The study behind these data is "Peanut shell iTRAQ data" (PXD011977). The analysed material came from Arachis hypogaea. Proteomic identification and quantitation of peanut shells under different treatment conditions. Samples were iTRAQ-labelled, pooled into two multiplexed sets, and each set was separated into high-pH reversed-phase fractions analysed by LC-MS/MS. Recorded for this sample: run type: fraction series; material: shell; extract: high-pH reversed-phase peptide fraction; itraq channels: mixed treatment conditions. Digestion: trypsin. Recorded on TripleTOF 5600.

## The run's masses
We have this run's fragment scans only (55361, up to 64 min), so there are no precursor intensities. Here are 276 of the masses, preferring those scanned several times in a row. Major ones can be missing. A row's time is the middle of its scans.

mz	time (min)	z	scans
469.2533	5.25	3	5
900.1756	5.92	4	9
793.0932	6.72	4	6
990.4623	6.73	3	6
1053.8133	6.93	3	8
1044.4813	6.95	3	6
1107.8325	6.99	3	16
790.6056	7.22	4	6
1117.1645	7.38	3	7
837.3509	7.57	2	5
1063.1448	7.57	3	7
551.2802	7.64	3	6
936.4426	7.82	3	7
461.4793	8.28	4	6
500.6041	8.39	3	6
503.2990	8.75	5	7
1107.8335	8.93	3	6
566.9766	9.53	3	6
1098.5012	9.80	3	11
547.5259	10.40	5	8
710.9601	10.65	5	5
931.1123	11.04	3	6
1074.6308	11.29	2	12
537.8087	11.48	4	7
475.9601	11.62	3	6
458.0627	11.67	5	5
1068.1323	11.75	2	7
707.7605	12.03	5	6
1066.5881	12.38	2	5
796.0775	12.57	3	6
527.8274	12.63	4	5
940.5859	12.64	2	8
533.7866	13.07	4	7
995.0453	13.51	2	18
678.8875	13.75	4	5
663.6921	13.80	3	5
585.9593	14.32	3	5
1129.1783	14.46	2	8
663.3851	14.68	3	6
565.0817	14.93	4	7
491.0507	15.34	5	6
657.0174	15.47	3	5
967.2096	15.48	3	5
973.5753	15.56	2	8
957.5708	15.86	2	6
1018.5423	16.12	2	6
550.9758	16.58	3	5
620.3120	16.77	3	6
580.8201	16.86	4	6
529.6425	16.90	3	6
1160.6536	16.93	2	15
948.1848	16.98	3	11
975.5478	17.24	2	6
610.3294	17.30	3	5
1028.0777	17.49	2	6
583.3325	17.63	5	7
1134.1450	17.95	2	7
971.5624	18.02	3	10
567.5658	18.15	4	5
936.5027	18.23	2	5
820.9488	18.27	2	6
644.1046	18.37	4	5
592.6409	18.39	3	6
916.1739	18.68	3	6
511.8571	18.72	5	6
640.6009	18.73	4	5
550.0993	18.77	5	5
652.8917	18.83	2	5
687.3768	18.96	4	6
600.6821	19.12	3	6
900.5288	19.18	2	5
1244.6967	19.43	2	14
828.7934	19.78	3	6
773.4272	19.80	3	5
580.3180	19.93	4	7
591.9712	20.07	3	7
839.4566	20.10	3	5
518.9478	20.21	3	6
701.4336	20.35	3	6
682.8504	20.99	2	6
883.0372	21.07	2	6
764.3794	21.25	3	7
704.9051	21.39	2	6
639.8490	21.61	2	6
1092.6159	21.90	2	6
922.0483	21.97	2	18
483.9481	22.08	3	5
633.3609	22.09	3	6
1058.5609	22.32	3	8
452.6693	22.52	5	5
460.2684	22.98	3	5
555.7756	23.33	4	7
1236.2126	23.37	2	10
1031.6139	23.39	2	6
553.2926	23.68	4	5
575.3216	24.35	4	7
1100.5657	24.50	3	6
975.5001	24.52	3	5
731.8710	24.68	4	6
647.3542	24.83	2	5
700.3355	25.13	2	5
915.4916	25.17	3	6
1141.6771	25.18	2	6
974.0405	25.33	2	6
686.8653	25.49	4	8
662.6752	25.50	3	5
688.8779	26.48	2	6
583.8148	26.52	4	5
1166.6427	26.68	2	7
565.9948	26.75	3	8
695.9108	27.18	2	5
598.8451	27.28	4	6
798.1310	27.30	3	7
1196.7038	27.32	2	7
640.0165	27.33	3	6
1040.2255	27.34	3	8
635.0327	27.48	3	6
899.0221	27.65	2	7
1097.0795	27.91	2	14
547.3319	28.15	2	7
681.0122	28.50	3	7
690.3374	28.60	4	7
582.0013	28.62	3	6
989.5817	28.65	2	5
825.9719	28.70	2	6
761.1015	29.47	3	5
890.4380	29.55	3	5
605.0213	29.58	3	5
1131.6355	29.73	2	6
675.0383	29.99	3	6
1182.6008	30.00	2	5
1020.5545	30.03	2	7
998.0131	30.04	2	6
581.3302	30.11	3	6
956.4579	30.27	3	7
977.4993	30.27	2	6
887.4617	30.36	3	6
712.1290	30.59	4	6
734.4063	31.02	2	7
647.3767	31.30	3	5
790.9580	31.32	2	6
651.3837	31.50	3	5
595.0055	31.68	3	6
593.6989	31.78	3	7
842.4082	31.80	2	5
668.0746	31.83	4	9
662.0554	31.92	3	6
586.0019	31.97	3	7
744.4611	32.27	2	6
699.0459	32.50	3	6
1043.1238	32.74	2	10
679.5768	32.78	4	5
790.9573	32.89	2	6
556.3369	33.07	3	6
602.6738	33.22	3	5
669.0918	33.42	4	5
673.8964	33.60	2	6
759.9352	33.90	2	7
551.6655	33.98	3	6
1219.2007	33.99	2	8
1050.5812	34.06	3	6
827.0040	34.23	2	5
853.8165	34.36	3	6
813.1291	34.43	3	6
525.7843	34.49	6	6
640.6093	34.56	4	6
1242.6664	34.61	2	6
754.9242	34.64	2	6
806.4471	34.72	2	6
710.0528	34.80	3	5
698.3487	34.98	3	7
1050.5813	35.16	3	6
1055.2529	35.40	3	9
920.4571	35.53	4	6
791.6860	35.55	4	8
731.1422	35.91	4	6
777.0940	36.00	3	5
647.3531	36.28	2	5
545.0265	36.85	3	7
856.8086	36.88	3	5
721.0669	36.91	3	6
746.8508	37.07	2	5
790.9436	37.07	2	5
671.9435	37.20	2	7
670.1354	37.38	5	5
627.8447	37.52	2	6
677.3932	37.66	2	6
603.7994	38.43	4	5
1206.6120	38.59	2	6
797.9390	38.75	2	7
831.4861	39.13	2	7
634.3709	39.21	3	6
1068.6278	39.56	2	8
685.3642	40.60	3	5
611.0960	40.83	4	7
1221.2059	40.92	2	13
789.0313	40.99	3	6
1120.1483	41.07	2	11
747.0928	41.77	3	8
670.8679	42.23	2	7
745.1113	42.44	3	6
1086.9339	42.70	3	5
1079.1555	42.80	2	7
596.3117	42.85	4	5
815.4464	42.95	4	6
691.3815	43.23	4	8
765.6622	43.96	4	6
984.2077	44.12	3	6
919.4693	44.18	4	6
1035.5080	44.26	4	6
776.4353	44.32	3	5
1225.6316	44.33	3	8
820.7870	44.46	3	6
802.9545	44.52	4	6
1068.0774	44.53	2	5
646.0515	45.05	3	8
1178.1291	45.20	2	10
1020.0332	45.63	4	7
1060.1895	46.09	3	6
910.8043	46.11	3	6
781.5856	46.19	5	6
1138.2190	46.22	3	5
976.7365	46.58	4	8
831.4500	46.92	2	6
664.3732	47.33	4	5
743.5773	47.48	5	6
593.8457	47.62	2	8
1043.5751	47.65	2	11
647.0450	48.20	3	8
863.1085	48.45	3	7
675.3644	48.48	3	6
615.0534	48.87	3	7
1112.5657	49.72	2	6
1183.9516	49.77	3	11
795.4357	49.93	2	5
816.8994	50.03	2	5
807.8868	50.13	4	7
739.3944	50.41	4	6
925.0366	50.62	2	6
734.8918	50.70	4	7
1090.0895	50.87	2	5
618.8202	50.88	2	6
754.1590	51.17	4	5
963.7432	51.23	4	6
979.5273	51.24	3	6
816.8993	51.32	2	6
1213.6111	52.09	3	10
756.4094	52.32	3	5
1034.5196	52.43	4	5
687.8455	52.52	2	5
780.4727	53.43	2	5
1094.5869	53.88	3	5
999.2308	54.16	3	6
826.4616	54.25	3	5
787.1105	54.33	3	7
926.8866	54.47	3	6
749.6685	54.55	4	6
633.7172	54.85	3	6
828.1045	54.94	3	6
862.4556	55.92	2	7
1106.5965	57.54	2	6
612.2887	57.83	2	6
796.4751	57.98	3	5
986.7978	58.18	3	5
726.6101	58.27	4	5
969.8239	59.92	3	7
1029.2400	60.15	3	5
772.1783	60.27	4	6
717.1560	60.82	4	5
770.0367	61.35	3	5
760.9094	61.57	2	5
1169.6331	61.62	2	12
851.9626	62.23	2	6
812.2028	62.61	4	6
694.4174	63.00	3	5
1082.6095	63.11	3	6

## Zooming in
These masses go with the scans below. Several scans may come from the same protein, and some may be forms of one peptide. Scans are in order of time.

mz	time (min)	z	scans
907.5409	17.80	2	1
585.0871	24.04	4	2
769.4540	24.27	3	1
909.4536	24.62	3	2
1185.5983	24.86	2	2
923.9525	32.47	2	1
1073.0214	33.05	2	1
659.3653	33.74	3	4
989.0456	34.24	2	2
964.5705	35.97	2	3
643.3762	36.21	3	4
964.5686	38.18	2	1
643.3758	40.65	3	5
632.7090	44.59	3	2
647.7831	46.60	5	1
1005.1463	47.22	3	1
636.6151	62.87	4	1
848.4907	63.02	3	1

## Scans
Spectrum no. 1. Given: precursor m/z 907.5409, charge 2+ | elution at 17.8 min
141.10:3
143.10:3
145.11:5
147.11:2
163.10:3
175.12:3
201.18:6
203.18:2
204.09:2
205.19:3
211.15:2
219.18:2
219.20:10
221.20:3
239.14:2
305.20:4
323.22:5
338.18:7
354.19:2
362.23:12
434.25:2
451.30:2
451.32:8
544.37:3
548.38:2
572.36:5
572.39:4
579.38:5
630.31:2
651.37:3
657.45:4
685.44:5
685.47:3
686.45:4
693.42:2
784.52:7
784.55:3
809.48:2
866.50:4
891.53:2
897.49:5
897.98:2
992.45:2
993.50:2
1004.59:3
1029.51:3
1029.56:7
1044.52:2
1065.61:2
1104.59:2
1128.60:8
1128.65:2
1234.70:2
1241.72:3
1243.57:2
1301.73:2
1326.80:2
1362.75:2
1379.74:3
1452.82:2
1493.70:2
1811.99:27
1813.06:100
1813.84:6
Candidate: (itraq8)-GPLIVYGTEGAK(itraq8) isolated at M+1
Confidence: confident
Marked peaks:
362.23: b1
451.32: y1
544.37: a3
572.36: b3
579.38: y3
784.52: b5
809.48: y5
866.50: y6
1004.59: b7
1029.56: y7
1128.60: y8
1234.70: b9
1241.72: y9
1362.75: b11
1813.06: parent

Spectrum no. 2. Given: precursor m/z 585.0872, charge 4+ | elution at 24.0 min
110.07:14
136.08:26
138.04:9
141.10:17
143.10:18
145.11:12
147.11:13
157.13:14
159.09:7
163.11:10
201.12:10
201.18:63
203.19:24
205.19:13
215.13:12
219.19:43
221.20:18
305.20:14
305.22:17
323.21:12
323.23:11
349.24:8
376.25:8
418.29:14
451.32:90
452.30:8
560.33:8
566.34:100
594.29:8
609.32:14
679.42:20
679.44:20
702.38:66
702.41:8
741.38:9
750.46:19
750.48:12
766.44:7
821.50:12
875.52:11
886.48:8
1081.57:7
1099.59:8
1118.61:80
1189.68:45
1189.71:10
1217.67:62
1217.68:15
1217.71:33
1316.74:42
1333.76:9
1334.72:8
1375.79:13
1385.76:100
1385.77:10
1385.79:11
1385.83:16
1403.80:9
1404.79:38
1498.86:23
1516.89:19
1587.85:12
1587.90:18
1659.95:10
Candidate: (itraq8)-TVVRDEGGVVSLAALDK(itraq8)
Confidence: confident
Marked peaks:
451.32: y1
566.34: y2
679.42: y3
702.38: b11^2
750.46: y4
821.50: y5
875.52: b5
1118.61: b8
1189.68: a9
1217.68: b9
1316.74: b10
1385.77: b11-18
1403.80: b11
1498.86: b12-18
1516.89: b12
1587.90: b13

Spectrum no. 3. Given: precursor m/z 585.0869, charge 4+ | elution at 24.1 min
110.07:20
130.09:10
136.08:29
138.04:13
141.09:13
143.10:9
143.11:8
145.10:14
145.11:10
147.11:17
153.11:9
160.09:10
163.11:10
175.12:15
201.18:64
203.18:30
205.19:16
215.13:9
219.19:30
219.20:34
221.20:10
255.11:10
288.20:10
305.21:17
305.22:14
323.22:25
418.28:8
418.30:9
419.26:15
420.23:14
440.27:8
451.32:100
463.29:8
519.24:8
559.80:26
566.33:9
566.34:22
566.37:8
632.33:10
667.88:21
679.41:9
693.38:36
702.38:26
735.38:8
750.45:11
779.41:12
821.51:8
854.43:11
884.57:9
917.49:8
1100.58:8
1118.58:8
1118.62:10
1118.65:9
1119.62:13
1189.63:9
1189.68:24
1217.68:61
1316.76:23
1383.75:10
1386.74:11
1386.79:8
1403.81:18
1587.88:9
The same precursor as scan 2 and at about the same time. The peaks in common include scan 2's b8, b9, b10, b11^2, b13, y1, y2 and y5.
Candidate: (itraq8)-TVVRDEGGVVSLAALDK(itraq8)
Confidence: confident
Marked peaks:
451.32: y1
559.80: b8^2
566.34: y2
693.38: b11-18^2
702.38: b11^2
821.51: y5
1100.58: b8-18
1118.62: b8
1119.62: b8 isotope
1189.68: a9
1217.68: b9
1316.76: b10
1386.74: b11-17
1587.88: b13

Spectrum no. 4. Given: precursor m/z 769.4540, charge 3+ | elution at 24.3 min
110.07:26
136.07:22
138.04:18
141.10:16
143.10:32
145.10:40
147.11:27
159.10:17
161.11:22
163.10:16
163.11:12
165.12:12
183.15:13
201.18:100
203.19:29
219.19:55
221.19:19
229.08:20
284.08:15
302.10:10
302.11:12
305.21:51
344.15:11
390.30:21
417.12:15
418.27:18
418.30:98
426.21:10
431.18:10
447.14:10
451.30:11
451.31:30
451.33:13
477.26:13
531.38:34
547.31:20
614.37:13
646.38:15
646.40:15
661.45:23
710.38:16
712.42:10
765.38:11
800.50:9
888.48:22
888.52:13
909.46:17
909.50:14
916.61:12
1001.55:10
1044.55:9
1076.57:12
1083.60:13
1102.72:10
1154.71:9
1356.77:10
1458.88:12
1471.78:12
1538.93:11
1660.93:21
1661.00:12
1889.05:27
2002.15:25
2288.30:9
Candidate: (itraq8)-IIN(deam)SDEVQSVVRPIK(itraq8)
Confidence: confident
Marked peaks:
305.21: tag ion
390.30: a1
418.30: b1
451.31: y1
531.38: b2
646.40: b3
661.45: y3
888.48: y13^2
916.61: y5
1076.57: b7
1102.72: y7
1458.88: y10
1471.78: b11-18
1660.93: y12
1889.05: y14

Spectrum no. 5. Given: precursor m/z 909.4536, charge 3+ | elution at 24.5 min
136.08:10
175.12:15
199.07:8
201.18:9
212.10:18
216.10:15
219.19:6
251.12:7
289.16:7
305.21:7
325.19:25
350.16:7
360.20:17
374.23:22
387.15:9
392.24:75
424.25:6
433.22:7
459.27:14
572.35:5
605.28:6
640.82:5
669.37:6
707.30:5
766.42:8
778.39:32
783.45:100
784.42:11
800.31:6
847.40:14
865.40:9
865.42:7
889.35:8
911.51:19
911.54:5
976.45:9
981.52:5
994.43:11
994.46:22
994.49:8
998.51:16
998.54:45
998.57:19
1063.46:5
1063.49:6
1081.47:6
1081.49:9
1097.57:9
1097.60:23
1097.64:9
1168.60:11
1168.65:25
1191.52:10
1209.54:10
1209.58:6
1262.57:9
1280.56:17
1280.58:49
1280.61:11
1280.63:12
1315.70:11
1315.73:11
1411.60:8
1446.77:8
Candidate: (itraq8)-SPSSDSESQAMFAVSQPNLVANR
Confidence: confident
Marked peaks:
175.12: y1
212.10: PN internal
289.16: y2
360.20: y3
387.15: PSSD internal
392.24: b1
459.27: y4
572.35: y5
669.37: y6-17
766.42: y7-17
778.39: b5
783.45: y7
847.40: b6-18
865.42: b6
911.51: y8
976.45: b7-18
981.52: y9-17
994.46: b7
998.54: y9
1063.49: b8-18
1081.49: b8
1097.60: y10
1168.65: y11
1191.52: b9-18
1209.54: b9
1262.57: b10-18
1280.58: b10
1315.70: y12
1411.60: b11
1446.77: y13

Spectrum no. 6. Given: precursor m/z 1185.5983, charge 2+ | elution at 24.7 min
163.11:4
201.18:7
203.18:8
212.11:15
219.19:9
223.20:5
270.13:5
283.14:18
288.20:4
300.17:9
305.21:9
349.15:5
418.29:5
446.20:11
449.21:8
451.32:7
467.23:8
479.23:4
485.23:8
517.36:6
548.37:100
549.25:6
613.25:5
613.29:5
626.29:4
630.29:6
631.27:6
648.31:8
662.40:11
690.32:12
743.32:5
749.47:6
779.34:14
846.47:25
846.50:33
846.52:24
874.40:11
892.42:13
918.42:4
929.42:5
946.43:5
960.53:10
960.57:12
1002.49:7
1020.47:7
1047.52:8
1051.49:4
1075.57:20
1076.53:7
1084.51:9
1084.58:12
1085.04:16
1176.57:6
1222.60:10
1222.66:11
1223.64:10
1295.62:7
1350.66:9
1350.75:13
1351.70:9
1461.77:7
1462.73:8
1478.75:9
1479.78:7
Candidate: TTPNAYMLQQFDNPSNPK(itraq8)
Confidence: confident
Marked peaks:
283.14: PNA internal
305.21: tag ion
349.15: NAY internal
446.20: PNAY internal
451.32: y1
479.23: AYML internal
485.23: b5
548.37: y2
630.29: b6-18
631.27: b6-17
648.31: b6
662.40: y3
779.34: b7
846.50: y5
874.40: b8-18
892.42: b8
960.53: y6
1002.49: b9-18
1020.47: b9
1075.57: y7
1176.57: parent-18^2
1222.66: y8
1295.62: b11
1478.75: y10

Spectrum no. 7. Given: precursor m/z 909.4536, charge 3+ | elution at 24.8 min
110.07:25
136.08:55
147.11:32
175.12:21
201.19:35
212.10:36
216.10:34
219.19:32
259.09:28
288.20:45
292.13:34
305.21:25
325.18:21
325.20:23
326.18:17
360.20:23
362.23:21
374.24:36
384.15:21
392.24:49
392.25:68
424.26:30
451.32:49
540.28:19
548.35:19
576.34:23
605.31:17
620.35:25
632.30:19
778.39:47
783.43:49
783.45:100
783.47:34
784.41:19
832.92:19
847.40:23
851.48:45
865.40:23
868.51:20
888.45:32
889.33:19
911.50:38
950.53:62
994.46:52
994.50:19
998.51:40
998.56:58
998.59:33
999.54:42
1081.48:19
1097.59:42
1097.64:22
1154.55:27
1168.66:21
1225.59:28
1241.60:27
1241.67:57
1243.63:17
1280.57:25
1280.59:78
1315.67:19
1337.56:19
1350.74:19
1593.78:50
Same precursor as scan 5 and at about the same time. Shared peaks include that scan's b8, b10, y1, y3, y7, y8, y10 and y11.
Candidate: (itraq8)-SPSSDSESQAMFAVSQPNLVANR
Confidence: confident
Marked peaks:
175.12: y1
305.21: tag ion
325.18: PNL internal
360.20: y3
392.25: b1
576.34: b3
778.39: b5
783.45: y7
847.40: b6-18
865.40: b6
911.50: y8
994.46: b7
1081.48: b8
1097.59: y10
1168.66: y11
1280.59: b10

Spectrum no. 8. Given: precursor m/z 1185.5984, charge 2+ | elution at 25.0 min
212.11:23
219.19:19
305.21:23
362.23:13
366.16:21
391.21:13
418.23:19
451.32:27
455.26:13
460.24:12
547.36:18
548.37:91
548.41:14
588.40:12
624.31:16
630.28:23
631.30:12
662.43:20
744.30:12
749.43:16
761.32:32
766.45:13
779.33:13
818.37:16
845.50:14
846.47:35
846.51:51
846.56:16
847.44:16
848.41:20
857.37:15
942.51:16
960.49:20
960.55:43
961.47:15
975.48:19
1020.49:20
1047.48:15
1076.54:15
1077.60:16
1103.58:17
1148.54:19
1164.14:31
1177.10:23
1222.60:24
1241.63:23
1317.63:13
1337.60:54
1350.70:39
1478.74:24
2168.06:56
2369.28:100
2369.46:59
The same precursor as scan 6 and at about the same time. Shared peaks include that scan's b7, b9, y1, y2, y5, y6 and y10.
Candidate: TTPNAYMLQQFDNPSNPK(itraq8)
Confidence: confident
Marked peaks:
305.21: tag ion
451.32: y1
548.37: y2
630.28: b6-18
662.43: y3
761.32: b7-18
779.33: b7
846.51: y5
942.51: y6-18
960.55: y6
1020.49: b9
1148.54: b10
1177.10: parent-17^2
1350.70: y9
1478.74: y10
2168.06: y16

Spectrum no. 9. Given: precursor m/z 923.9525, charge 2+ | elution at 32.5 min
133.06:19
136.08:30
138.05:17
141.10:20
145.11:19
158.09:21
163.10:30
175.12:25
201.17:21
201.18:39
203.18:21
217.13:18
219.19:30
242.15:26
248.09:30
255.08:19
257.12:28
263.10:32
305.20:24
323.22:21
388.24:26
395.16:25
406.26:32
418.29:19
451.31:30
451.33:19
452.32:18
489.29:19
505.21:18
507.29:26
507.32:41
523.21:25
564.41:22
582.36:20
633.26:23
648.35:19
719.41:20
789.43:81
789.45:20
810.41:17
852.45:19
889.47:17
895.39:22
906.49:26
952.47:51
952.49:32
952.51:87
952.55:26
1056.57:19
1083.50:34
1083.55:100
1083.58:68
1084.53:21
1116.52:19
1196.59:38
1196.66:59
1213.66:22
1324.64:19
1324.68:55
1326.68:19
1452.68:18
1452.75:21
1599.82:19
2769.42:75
Candidate: (itraq8)-TTPNAYMLQQFDN
Confidence: confident
Marked peaks:
136.08: Imm-Y
248.09: y2
395.16: y3
406.26: b1
489.29: b2-18
505.21: y4-18
523.21: y4
633.26: y5-18
789.43: b5
895.39: y7
952.51: b6
1083.55: b7
1324.68: b9
1452.75: b10
1599.82: b11

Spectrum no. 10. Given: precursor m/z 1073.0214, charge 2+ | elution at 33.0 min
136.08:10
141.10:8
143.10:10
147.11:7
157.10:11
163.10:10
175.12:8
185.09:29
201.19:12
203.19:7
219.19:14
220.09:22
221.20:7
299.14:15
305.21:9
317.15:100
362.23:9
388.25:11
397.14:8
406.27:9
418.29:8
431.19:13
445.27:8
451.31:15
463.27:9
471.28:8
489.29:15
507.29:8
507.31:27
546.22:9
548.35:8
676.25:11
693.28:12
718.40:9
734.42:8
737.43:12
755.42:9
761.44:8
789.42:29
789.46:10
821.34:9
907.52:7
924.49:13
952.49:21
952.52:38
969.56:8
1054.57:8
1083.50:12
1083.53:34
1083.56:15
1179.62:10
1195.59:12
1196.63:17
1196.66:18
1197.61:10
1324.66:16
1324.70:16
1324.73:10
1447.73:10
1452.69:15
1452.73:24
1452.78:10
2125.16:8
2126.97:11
Against scan 9, this peptide measures about 298.14 Da heavier. Recurring here: scan 9's b6, b7, b9 and b10. Shifted by that mass: scan 9's y2 to 546.22 (y5 here), y3 to 693.28 (y6 here), y4 to 821.34 (y7 here).
Candidate: (itraq8)-TTPNAYMLQQFDNPSN
Confidence: confident
Marked peaks:
136.08: Imm-Y
185.09: PS internal
220.09: y2
299.14: y3-18
305.21: tag ion
317.15: y3
406.27: b1
431.19: y4
489.29: b2-18
507.31: b2
546.22: y5
676.25: y6-17
693.28: y6
718.40: b4
821.34: y7
952.52: b6
1083.56: b7
1179.62: b8-17
1196.63: b8
1324.70: b9
1452.73: b10

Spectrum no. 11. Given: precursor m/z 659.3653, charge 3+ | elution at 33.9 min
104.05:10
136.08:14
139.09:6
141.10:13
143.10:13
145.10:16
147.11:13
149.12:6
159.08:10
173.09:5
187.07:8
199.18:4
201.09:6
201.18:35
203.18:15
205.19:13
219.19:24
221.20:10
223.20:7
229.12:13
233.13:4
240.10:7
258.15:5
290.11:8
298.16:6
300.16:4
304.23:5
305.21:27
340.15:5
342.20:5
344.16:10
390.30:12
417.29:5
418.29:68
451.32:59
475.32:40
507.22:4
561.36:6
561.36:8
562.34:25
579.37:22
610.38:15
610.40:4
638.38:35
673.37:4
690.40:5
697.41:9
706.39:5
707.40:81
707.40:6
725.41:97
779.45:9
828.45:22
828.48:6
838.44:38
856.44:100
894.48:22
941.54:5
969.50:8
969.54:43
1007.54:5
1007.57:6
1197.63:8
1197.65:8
Candidate: (itraq8)-IGYSMILDAEQK(itraq8)
Confidence: confident
Marked peaks:
104.05: Imm-M
136.08: Imm-Y
201.09: AE internal
229.12: LD internal
305.21: tag ion
342.20: ILD internal
390.30: a1
418.29: b1
451.32: y1
475.32: b2
562.34: y2-17
579.37: y2
610.38: a3
638.38: b3
690.40: y3-18
697.41: a4
707.40: b4-18
725.41: b4
779.45: y4
828.45: a5
838.44: b5-18
856.44: b5
894.48: y5
941.54: a6
969.54: b6
1007.57: y6
1197.65: b8

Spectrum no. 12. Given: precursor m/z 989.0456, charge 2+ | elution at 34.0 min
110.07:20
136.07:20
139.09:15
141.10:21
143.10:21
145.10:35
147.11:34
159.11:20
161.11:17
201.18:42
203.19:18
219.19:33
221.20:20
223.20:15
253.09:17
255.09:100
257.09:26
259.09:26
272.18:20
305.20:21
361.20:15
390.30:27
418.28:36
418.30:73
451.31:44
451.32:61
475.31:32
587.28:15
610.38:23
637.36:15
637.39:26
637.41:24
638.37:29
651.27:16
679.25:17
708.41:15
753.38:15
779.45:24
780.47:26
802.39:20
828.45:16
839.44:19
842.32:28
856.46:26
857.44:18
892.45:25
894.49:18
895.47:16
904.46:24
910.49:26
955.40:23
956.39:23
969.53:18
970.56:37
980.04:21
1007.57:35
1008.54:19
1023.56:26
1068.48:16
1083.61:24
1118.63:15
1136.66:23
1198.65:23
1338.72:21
Candidate: (itraq8)-IGYSMILDAEQK(itraq8) isolated at M+1
Confidence: confident
Marked peaks:
136.07: Imm-Y
390.30: a1
418.30: b1
451.32: y1
475.31: b2
610.38: a3
638.37: b3
708.41: y3
779.45: y4
856.46: b5
894.49: y5
969.53: b6
980.04: parent-17^2
1007.57: y6
1338.72: y9

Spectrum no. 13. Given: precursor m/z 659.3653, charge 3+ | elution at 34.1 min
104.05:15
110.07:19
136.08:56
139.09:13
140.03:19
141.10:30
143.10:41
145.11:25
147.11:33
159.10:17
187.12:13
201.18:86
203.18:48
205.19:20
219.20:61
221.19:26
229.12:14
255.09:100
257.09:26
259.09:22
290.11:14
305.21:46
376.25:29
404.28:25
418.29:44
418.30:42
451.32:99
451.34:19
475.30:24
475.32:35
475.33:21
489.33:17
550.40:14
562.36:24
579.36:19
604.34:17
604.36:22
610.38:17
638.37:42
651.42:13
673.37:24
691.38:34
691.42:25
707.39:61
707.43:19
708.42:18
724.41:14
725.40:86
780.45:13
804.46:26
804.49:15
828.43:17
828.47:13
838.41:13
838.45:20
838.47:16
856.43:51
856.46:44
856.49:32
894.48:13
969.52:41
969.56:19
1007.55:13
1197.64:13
Same precursor as scan 11 and at about the same time. The peaks in common include that scan's b3, b4, b5, b6, b8, y1, y5 and y6.
Candidate: (itraq8)-IGYSMILDAEQK(itraq8)
Confidence: confident
Marked peaks:
104.05: Imm-M
136.08: Imm-Y
418.30: b1
451.32: y1
475.32: b2
610.38: a3
638.37: b3
691.38: y3-17
707.39: b4-18
708.42: y3
725.40: b4
838.45: b5-18
856.46: b5
894.48: y5
969.52: b6
1007.55: y6
1197.64: b8

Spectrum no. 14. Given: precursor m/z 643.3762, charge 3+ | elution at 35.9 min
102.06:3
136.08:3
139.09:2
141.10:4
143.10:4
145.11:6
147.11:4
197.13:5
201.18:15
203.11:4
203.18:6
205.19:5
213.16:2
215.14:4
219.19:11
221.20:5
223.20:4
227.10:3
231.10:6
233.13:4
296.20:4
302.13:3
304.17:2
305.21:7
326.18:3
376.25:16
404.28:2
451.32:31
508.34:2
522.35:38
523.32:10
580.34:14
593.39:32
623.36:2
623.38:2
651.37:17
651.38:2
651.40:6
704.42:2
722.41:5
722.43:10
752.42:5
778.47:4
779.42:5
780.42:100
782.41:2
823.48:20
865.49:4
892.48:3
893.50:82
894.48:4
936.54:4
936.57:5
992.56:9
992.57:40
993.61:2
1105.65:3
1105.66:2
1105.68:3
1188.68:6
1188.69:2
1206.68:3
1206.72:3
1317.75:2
Candidate: (itraq8)-AFGAELVLTEAAK(itraq8)
Confidence: confident
Marked peaks:
231.10: TE internal
302.13: TEA internal
305.21: tag ion
376.25: b1
451.32: y1
522.35: y2
523.32: b2
580.34: b3
593.39: y3
623.38: a4
651.37: b4
704.42: y4-18
722.43: y4
752.42: a5
780.42: b5
823.48: y5
893.50: b6
936.57: y6
992.57: b7
1105.66: b8
1188.69: b9-18
1317.75: b10-18

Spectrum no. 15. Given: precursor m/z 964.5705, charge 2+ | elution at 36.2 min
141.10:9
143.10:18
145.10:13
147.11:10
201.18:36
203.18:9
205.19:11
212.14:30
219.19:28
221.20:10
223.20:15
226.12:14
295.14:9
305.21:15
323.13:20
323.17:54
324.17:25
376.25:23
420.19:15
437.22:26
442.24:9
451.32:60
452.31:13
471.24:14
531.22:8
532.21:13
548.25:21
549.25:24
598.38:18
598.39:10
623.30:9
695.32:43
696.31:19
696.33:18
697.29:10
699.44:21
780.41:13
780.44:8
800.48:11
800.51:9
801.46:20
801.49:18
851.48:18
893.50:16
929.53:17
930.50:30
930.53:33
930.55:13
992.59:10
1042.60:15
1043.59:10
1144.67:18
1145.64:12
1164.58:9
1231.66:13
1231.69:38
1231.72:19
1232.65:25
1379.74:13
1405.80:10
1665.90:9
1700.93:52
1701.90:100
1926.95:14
The same neutral mass as scan 14, in a different charge state and at about the same time. Recurring here: scan 14's b1, b5, b6, b7 and y1.
Candidate: (itraq8)-AFGAELVLTEAAK(itraq8)
Confidence: fairly confident
Marked peaks:
305.21: tag ion
376.25: b1
451.32: y1
780.41: b5
893.50: b6
992.59: b7
1405.80: y11

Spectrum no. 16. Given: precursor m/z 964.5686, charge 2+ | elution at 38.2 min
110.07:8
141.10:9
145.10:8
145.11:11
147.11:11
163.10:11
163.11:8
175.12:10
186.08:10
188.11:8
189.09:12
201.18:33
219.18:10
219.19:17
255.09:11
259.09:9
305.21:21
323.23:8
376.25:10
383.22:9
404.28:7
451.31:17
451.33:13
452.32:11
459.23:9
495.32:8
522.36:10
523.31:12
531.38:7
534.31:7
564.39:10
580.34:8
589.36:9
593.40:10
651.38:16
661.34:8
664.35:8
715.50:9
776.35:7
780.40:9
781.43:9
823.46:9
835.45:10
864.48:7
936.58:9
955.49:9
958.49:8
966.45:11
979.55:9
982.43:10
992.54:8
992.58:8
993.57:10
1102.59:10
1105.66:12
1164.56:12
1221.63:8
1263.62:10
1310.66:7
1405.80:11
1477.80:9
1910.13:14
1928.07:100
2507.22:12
The same precursor as scan 15, but 2 min later. Shared peaks include that scan's b1, b5, b7, y1 and y11.
Candidate: (itraq8)-AFGAELVLTEAAK(itraq8)
Confidence: confident
Marked peaks:
305.21: tag ion
376.25: b1
451.31: y1
495.32: a2
522.36: y2
580.34: b3
593.40: y3
651.38: b4
780.40: b5
936.58: y6
992.58: b7
1105.66: b8
1405.80: y11
1477.80: b12

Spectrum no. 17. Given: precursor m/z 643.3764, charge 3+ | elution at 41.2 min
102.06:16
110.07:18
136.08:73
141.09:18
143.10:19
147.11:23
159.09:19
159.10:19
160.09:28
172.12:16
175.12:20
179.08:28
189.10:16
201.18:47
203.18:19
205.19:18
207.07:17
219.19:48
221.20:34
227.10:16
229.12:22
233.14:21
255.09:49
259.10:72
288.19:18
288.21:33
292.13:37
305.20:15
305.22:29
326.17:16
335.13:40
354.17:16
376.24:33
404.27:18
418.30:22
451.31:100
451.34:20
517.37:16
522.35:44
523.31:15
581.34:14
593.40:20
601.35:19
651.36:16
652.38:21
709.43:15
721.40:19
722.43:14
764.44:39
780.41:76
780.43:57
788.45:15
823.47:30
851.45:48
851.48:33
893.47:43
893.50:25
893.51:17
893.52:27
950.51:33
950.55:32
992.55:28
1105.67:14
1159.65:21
Same precursor as scan 14, but 5 min later. The peaks in common include scan 14's b6, b7, b8, y1, y2, y3, y4 and y5.
Candidate: (itraq8)-AFGAELVLTEAAK(itraq8)
Confidence: confident
Marked peaks:
376.24: b1
451.31: y1
522.35: y2
523.31: b2
593.40: y3
651.36: b4
722.43: y4
780.41: b5
823.47: y5
893.50: b6
992.55: b7
1105.67: b8

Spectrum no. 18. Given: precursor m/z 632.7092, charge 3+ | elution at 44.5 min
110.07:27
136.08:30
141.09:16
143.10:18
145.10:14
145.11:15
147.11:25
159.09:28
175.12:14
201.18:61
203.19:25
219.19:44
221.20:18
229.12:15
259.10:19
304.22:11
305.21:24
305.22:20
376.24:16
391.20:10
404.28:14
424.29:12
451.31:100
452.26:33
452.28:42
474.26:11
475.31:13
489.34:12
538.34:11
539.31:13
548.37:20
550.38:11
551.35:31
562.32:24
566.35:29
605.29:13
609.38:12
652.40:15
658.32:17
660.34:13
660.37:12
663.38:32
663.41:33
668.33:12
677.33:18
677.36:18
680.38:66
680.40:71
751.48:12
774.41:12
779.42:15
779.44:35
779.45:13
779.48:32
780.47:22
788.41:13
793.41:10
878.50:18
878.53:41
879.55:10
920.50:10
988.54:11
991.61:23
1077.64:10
Candidate: (itraq8)-FVEVVLLEPDK(itraq8)
Confidence: confident
Marked peaks:
424.29: a1
451.31: y1
452.28: b1
551.35: b2
566.35: y2
652.40: a3
663.41: y3
680.40: b3
779.45: b4
878.53: b5
991.61: b6

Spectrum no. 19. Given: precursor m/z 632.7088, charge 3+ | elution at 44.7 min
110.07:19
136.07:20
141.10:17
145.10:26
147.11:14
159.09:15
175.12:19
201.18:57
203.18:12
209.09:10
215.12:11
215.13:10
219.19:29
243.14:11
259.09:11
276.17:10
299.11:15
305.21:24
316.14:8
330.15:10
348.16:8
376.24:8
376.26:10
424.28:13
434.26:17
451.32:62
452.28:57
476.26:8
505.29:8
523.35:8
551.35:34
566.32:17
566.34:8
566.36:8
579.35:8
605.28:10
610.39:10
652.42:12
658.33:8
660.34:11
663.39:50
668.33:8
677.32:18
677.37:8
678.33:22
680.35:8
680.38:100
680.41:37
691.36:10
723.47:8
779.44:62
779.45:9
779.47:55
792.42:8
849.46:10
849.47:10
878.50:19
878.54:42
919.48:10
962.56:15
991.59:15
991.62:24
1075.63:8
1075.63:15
The same precursor as scan 18 and at about the same time. Shared peaks include that scan's b1, b2, b5, b6, y1, y2 and y3.
Candidate: (itraq8)-FVEVVLLEPDK(itraq8)
Confidence: confident
Marked peaks:
424.28: a1
451.32: y1
452.28: b1
523.35: a2
551.35: b2
566.34: y2
663.39: y3
680.38: b3
779.47: b4
878.54: b5
991.62: b6

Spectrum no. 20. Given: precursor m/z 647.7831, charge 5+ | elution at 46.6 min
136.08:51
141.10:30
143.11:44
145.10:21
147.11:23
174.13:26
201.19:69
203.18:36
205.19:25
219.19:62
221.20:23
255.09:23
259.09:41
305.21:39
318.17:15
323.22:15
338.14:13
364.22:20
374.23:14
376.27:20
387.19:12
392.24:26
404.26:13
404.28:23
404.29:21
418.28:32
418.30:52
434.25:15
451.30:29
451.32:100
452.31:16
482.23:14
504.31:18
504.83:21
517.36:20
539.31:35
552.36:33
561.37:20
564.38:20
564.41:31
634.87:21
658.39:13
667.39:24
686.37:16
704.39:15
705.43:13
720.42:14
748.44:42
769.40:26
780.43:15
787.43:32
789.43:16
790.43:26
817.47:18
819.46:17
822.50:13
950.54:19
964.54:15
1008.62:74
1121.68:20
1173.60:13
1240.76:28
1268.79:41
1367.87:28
Candidate: (itraq8)-GK(itraq8)VDIFVAGIGTGGTISGVGQFLK(itraq8) isolated at M+1
Confidence: leaning
Marked peaks:
451.32: y1
504.83: b4^2
552.36: b5-18^2
561.37: b5^2
564.41: y2
822.50: y4-17
1008.62: b4
1121.68: y8-18
1268.79: b6
1367.87: b7

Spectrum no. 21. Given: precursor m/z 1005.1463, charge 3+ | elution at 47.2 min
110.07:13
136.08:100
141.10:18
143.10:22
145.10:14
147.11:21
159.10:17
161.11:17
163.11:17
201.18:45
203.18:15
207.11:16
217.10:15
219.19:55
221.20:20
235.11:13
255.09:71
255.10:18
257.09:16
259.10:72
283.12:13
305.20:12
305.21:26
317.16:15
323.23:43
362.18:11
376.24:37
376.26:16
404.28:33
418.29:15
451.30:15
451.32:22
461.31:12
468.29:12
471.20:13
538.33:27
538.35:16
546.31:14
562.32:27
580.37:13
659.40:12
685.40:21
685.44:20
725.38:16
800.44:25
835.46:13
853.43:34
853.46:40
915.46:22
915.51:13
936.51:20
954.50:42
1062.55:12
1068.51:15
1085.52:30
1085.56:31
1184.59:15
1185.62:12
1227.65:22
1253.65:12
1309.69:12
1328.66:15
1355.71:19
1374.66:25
Candidate: (itraq8)-AWYQTMVSDSDYAEFDN(deam)FSK(itraq8)
Confidence: fairly confident
Marked peaks:
136.08: Imm-Y
451.32: y1
538.35: y2
562.32: b2
725.38: b3
800.44: y4
853.46: b4
915.46: y5
954.50: b5
1062.55: y6
1068.51: b6-17
1085.52: b6
1184.59: b7
1253.65: b8-18

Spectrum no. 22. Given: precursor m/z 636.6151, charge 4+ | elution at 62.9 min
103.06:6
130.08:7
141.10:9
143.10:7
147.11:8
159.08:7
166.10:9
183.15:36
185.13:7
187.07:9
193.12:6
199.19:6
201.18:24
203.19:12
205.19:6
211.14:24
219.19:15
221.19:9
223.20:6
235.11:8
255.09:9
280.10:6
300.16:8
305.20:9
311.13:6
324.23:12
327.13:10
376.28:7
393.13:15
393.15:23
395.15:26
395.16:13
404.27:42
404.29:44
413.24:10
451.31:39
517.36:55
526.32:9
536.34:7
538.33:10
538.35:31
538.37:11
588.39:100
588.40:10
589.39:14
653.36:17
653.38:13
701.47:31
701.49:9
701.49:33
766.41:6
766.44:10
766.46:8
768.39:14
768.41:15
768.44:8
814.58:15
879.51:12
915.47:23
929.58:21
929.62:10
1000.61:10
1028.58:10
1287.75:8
Candidate: (itraq8)-VIALLDAASFPILFDN(deam)SK(itraq8)
Confidence: confident
Marked peaks:
324.23: PIL internal
376.28: a1
404.29: b1
451.31: y1
517.36: b2
538.35: y2
588.40: b3
653.38: y3
701.49: b4
768.41: y4
814.58: b5
915.47: y5
1287.75: b10-18

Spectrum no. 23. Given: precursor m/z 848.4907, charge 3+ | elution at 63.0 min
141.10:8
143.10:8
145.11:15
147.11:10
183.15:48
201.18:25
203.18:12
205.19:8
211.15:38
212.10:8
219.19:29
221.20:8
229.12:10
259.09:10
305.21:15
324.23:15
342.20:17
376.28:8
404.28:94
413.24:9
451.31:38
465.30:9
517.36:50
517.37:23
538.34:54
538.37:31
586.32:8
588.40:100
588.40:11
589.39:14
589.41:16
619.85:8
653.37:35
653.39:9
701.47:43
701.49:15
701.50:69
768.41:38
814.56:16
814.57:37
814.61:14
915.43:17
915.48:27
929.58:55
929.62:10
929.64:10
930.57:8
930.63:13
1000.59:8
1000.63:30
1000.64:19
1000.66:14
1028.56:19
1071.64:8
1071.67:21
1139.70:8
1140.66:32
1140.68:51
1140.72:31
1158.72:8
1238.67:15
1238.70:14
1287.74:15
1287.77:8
Same neutral mass as scan 22, at another charge and at about the same time. The peaks in common include scan 22's b3, b4, b5, y1, y2, y3, y4 and y5.
Candidate: (itraq8)-VIALLDAASFPILFDN(deam)SK(itraq8)
Confidence: confident
Marked peaks:
183.15: PI-28 internal
211.15: PI internal
229.12: LD internal
305.21: tag ion
342.20: LLD internal
376.28: a1
404.28: b1
413.24: ALLD internal
451.31: y1
517.36: b2
538.34: y2
586.32: PILFD internal
588.40: b3
619.85: y8^2
653.37: y3
701.49: b4
768.41: y4
814.57: b5
915.48: y5
929.58: b6
1000.64: b7
1028.56: y6
1071.67: b8
1140.68: b9-18
1158.72: b9
1238.70: y8
1287.77: b10-18

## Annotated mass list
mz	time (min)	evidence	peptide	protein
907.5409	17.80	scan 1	(itraq8)-GPLIVYGTEGAK(itraq8) isolated at M+1	Large ribosomal subunit protein uL4 C-terminal domain-containing protein (A0A444YN65)
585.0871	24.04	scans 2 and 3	(itraq8)-TVVRDEGGVVSLAALDK(itraq8)	Allene oxide synthase (A0A445E3T0)
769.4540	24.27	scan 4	(itraq8)-IIN(deam)SDEVQSVVRPIK(itraq8)	Large ribosomal subunit protein uL4 C-terminal domain-containing protein (A0A444YN65)
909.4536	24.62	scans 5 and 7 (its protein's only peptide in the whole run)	(itraq8)-SPSSDSESQAMFAVSQPNLVANR	acylaminoacyl-peptidase (A0A445AJ02) (rests on one peptide)
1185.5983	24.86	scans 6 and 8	TTPNAYMLQQFDNPSNPK(itraq8)	Cysteine synthase (A0A445DQT8)
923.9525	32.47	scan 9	(itraq8)-TTPNAYMLQQFDN	Cysteine synthase (A0A445DQT8)
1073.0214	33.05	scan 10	(itraq8)-TTPNAYMLQQFDNPSN	Cysteine synthase (A0A445DQT8)
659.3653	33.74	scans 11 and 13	(itraq8)-IGYSMILDAEQK(itraq8)	Cysteine synthase (A0A445DQT8)
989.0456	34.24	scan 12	(itraq8)-IGYSMILDAEQK(itraq8) isolated at M+1	Cysteine synthase (A0A445DQT8)
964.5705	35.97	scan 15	(itraq8)-AFGAELVLTEAAK(itraq8)	Cysteine synthase (A0A445DQT8)
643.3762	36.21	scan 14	(itraq8)-AFGAELVLTEAAK(itraq8)	Cysteine synthase (A0A445DQT8)
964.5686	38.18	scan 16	(itraq8)-AFGAELVLTEAAK(itraq8)	Cysteine synthase (A0A445DQT8)
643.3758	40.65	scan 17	(itraq8)-AFGAELVLTEAAK(itraq8)	Cysteine synthase (A0A445DQT8)
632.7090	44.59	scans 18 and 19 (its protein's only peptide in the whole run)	(itraq8)-FVEVVLLEPDK(itraq8)	Amine oxidase (A0A444Z768) (rests on one peptide)
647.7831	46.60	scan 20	(itraq8)-GK(itraq8)VDIFVAGIGTGGTISGVGQFLK(itraq8) isolated at M+1 (uncertain)	Cysteine synthase (A0A445DQT8), if the peptide is right
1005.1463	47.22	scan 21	(itraq8)-AWYQTMVSDSDYAEFDN(deam)FSK(itraq8)	Large ribosomal subunit protein uL4 C-terminal domain-containing protein (A0A444YN65)
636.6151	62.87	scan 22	(itraq8)-VIALLDAASFPILFDN(deam)SK(itraq8)	Allene oxide synthase (A0A445E3T0)
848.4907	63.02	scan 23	(itraq8)-VIALLDAASFPILFDN(deam)SK(itraq8)	Allene oxide synthase (A0A445E3T0)

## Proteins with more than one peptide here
- Scans 1, 4 and 21: 3 peptides of Large ribosomal subunit protein uL4 C-terminal domain-containing protein (Ahy_B06g082230, A0A444YN65). These scans cover residues 211-222, 298-312 and 381-400 of its 406 residues.
- Scans 2, 3, 22 and 23: 2 peptides of Allene oxide synthase (Ahy_A03g016596, A0A445E3T0). These scans cover residues 74-91 and 319-335 of its 483 residues.
- Scans 6, 8, 9, 10, 11, 12, 13, 14, 15, 16 and 17: 5 peptides of Cysteine synthase (Ahy_A03g011429, A0A445DQT8). These scans cover residues 135-146, 197-209 and 224-241 of its 408 residues. Scan 20 may belong here too.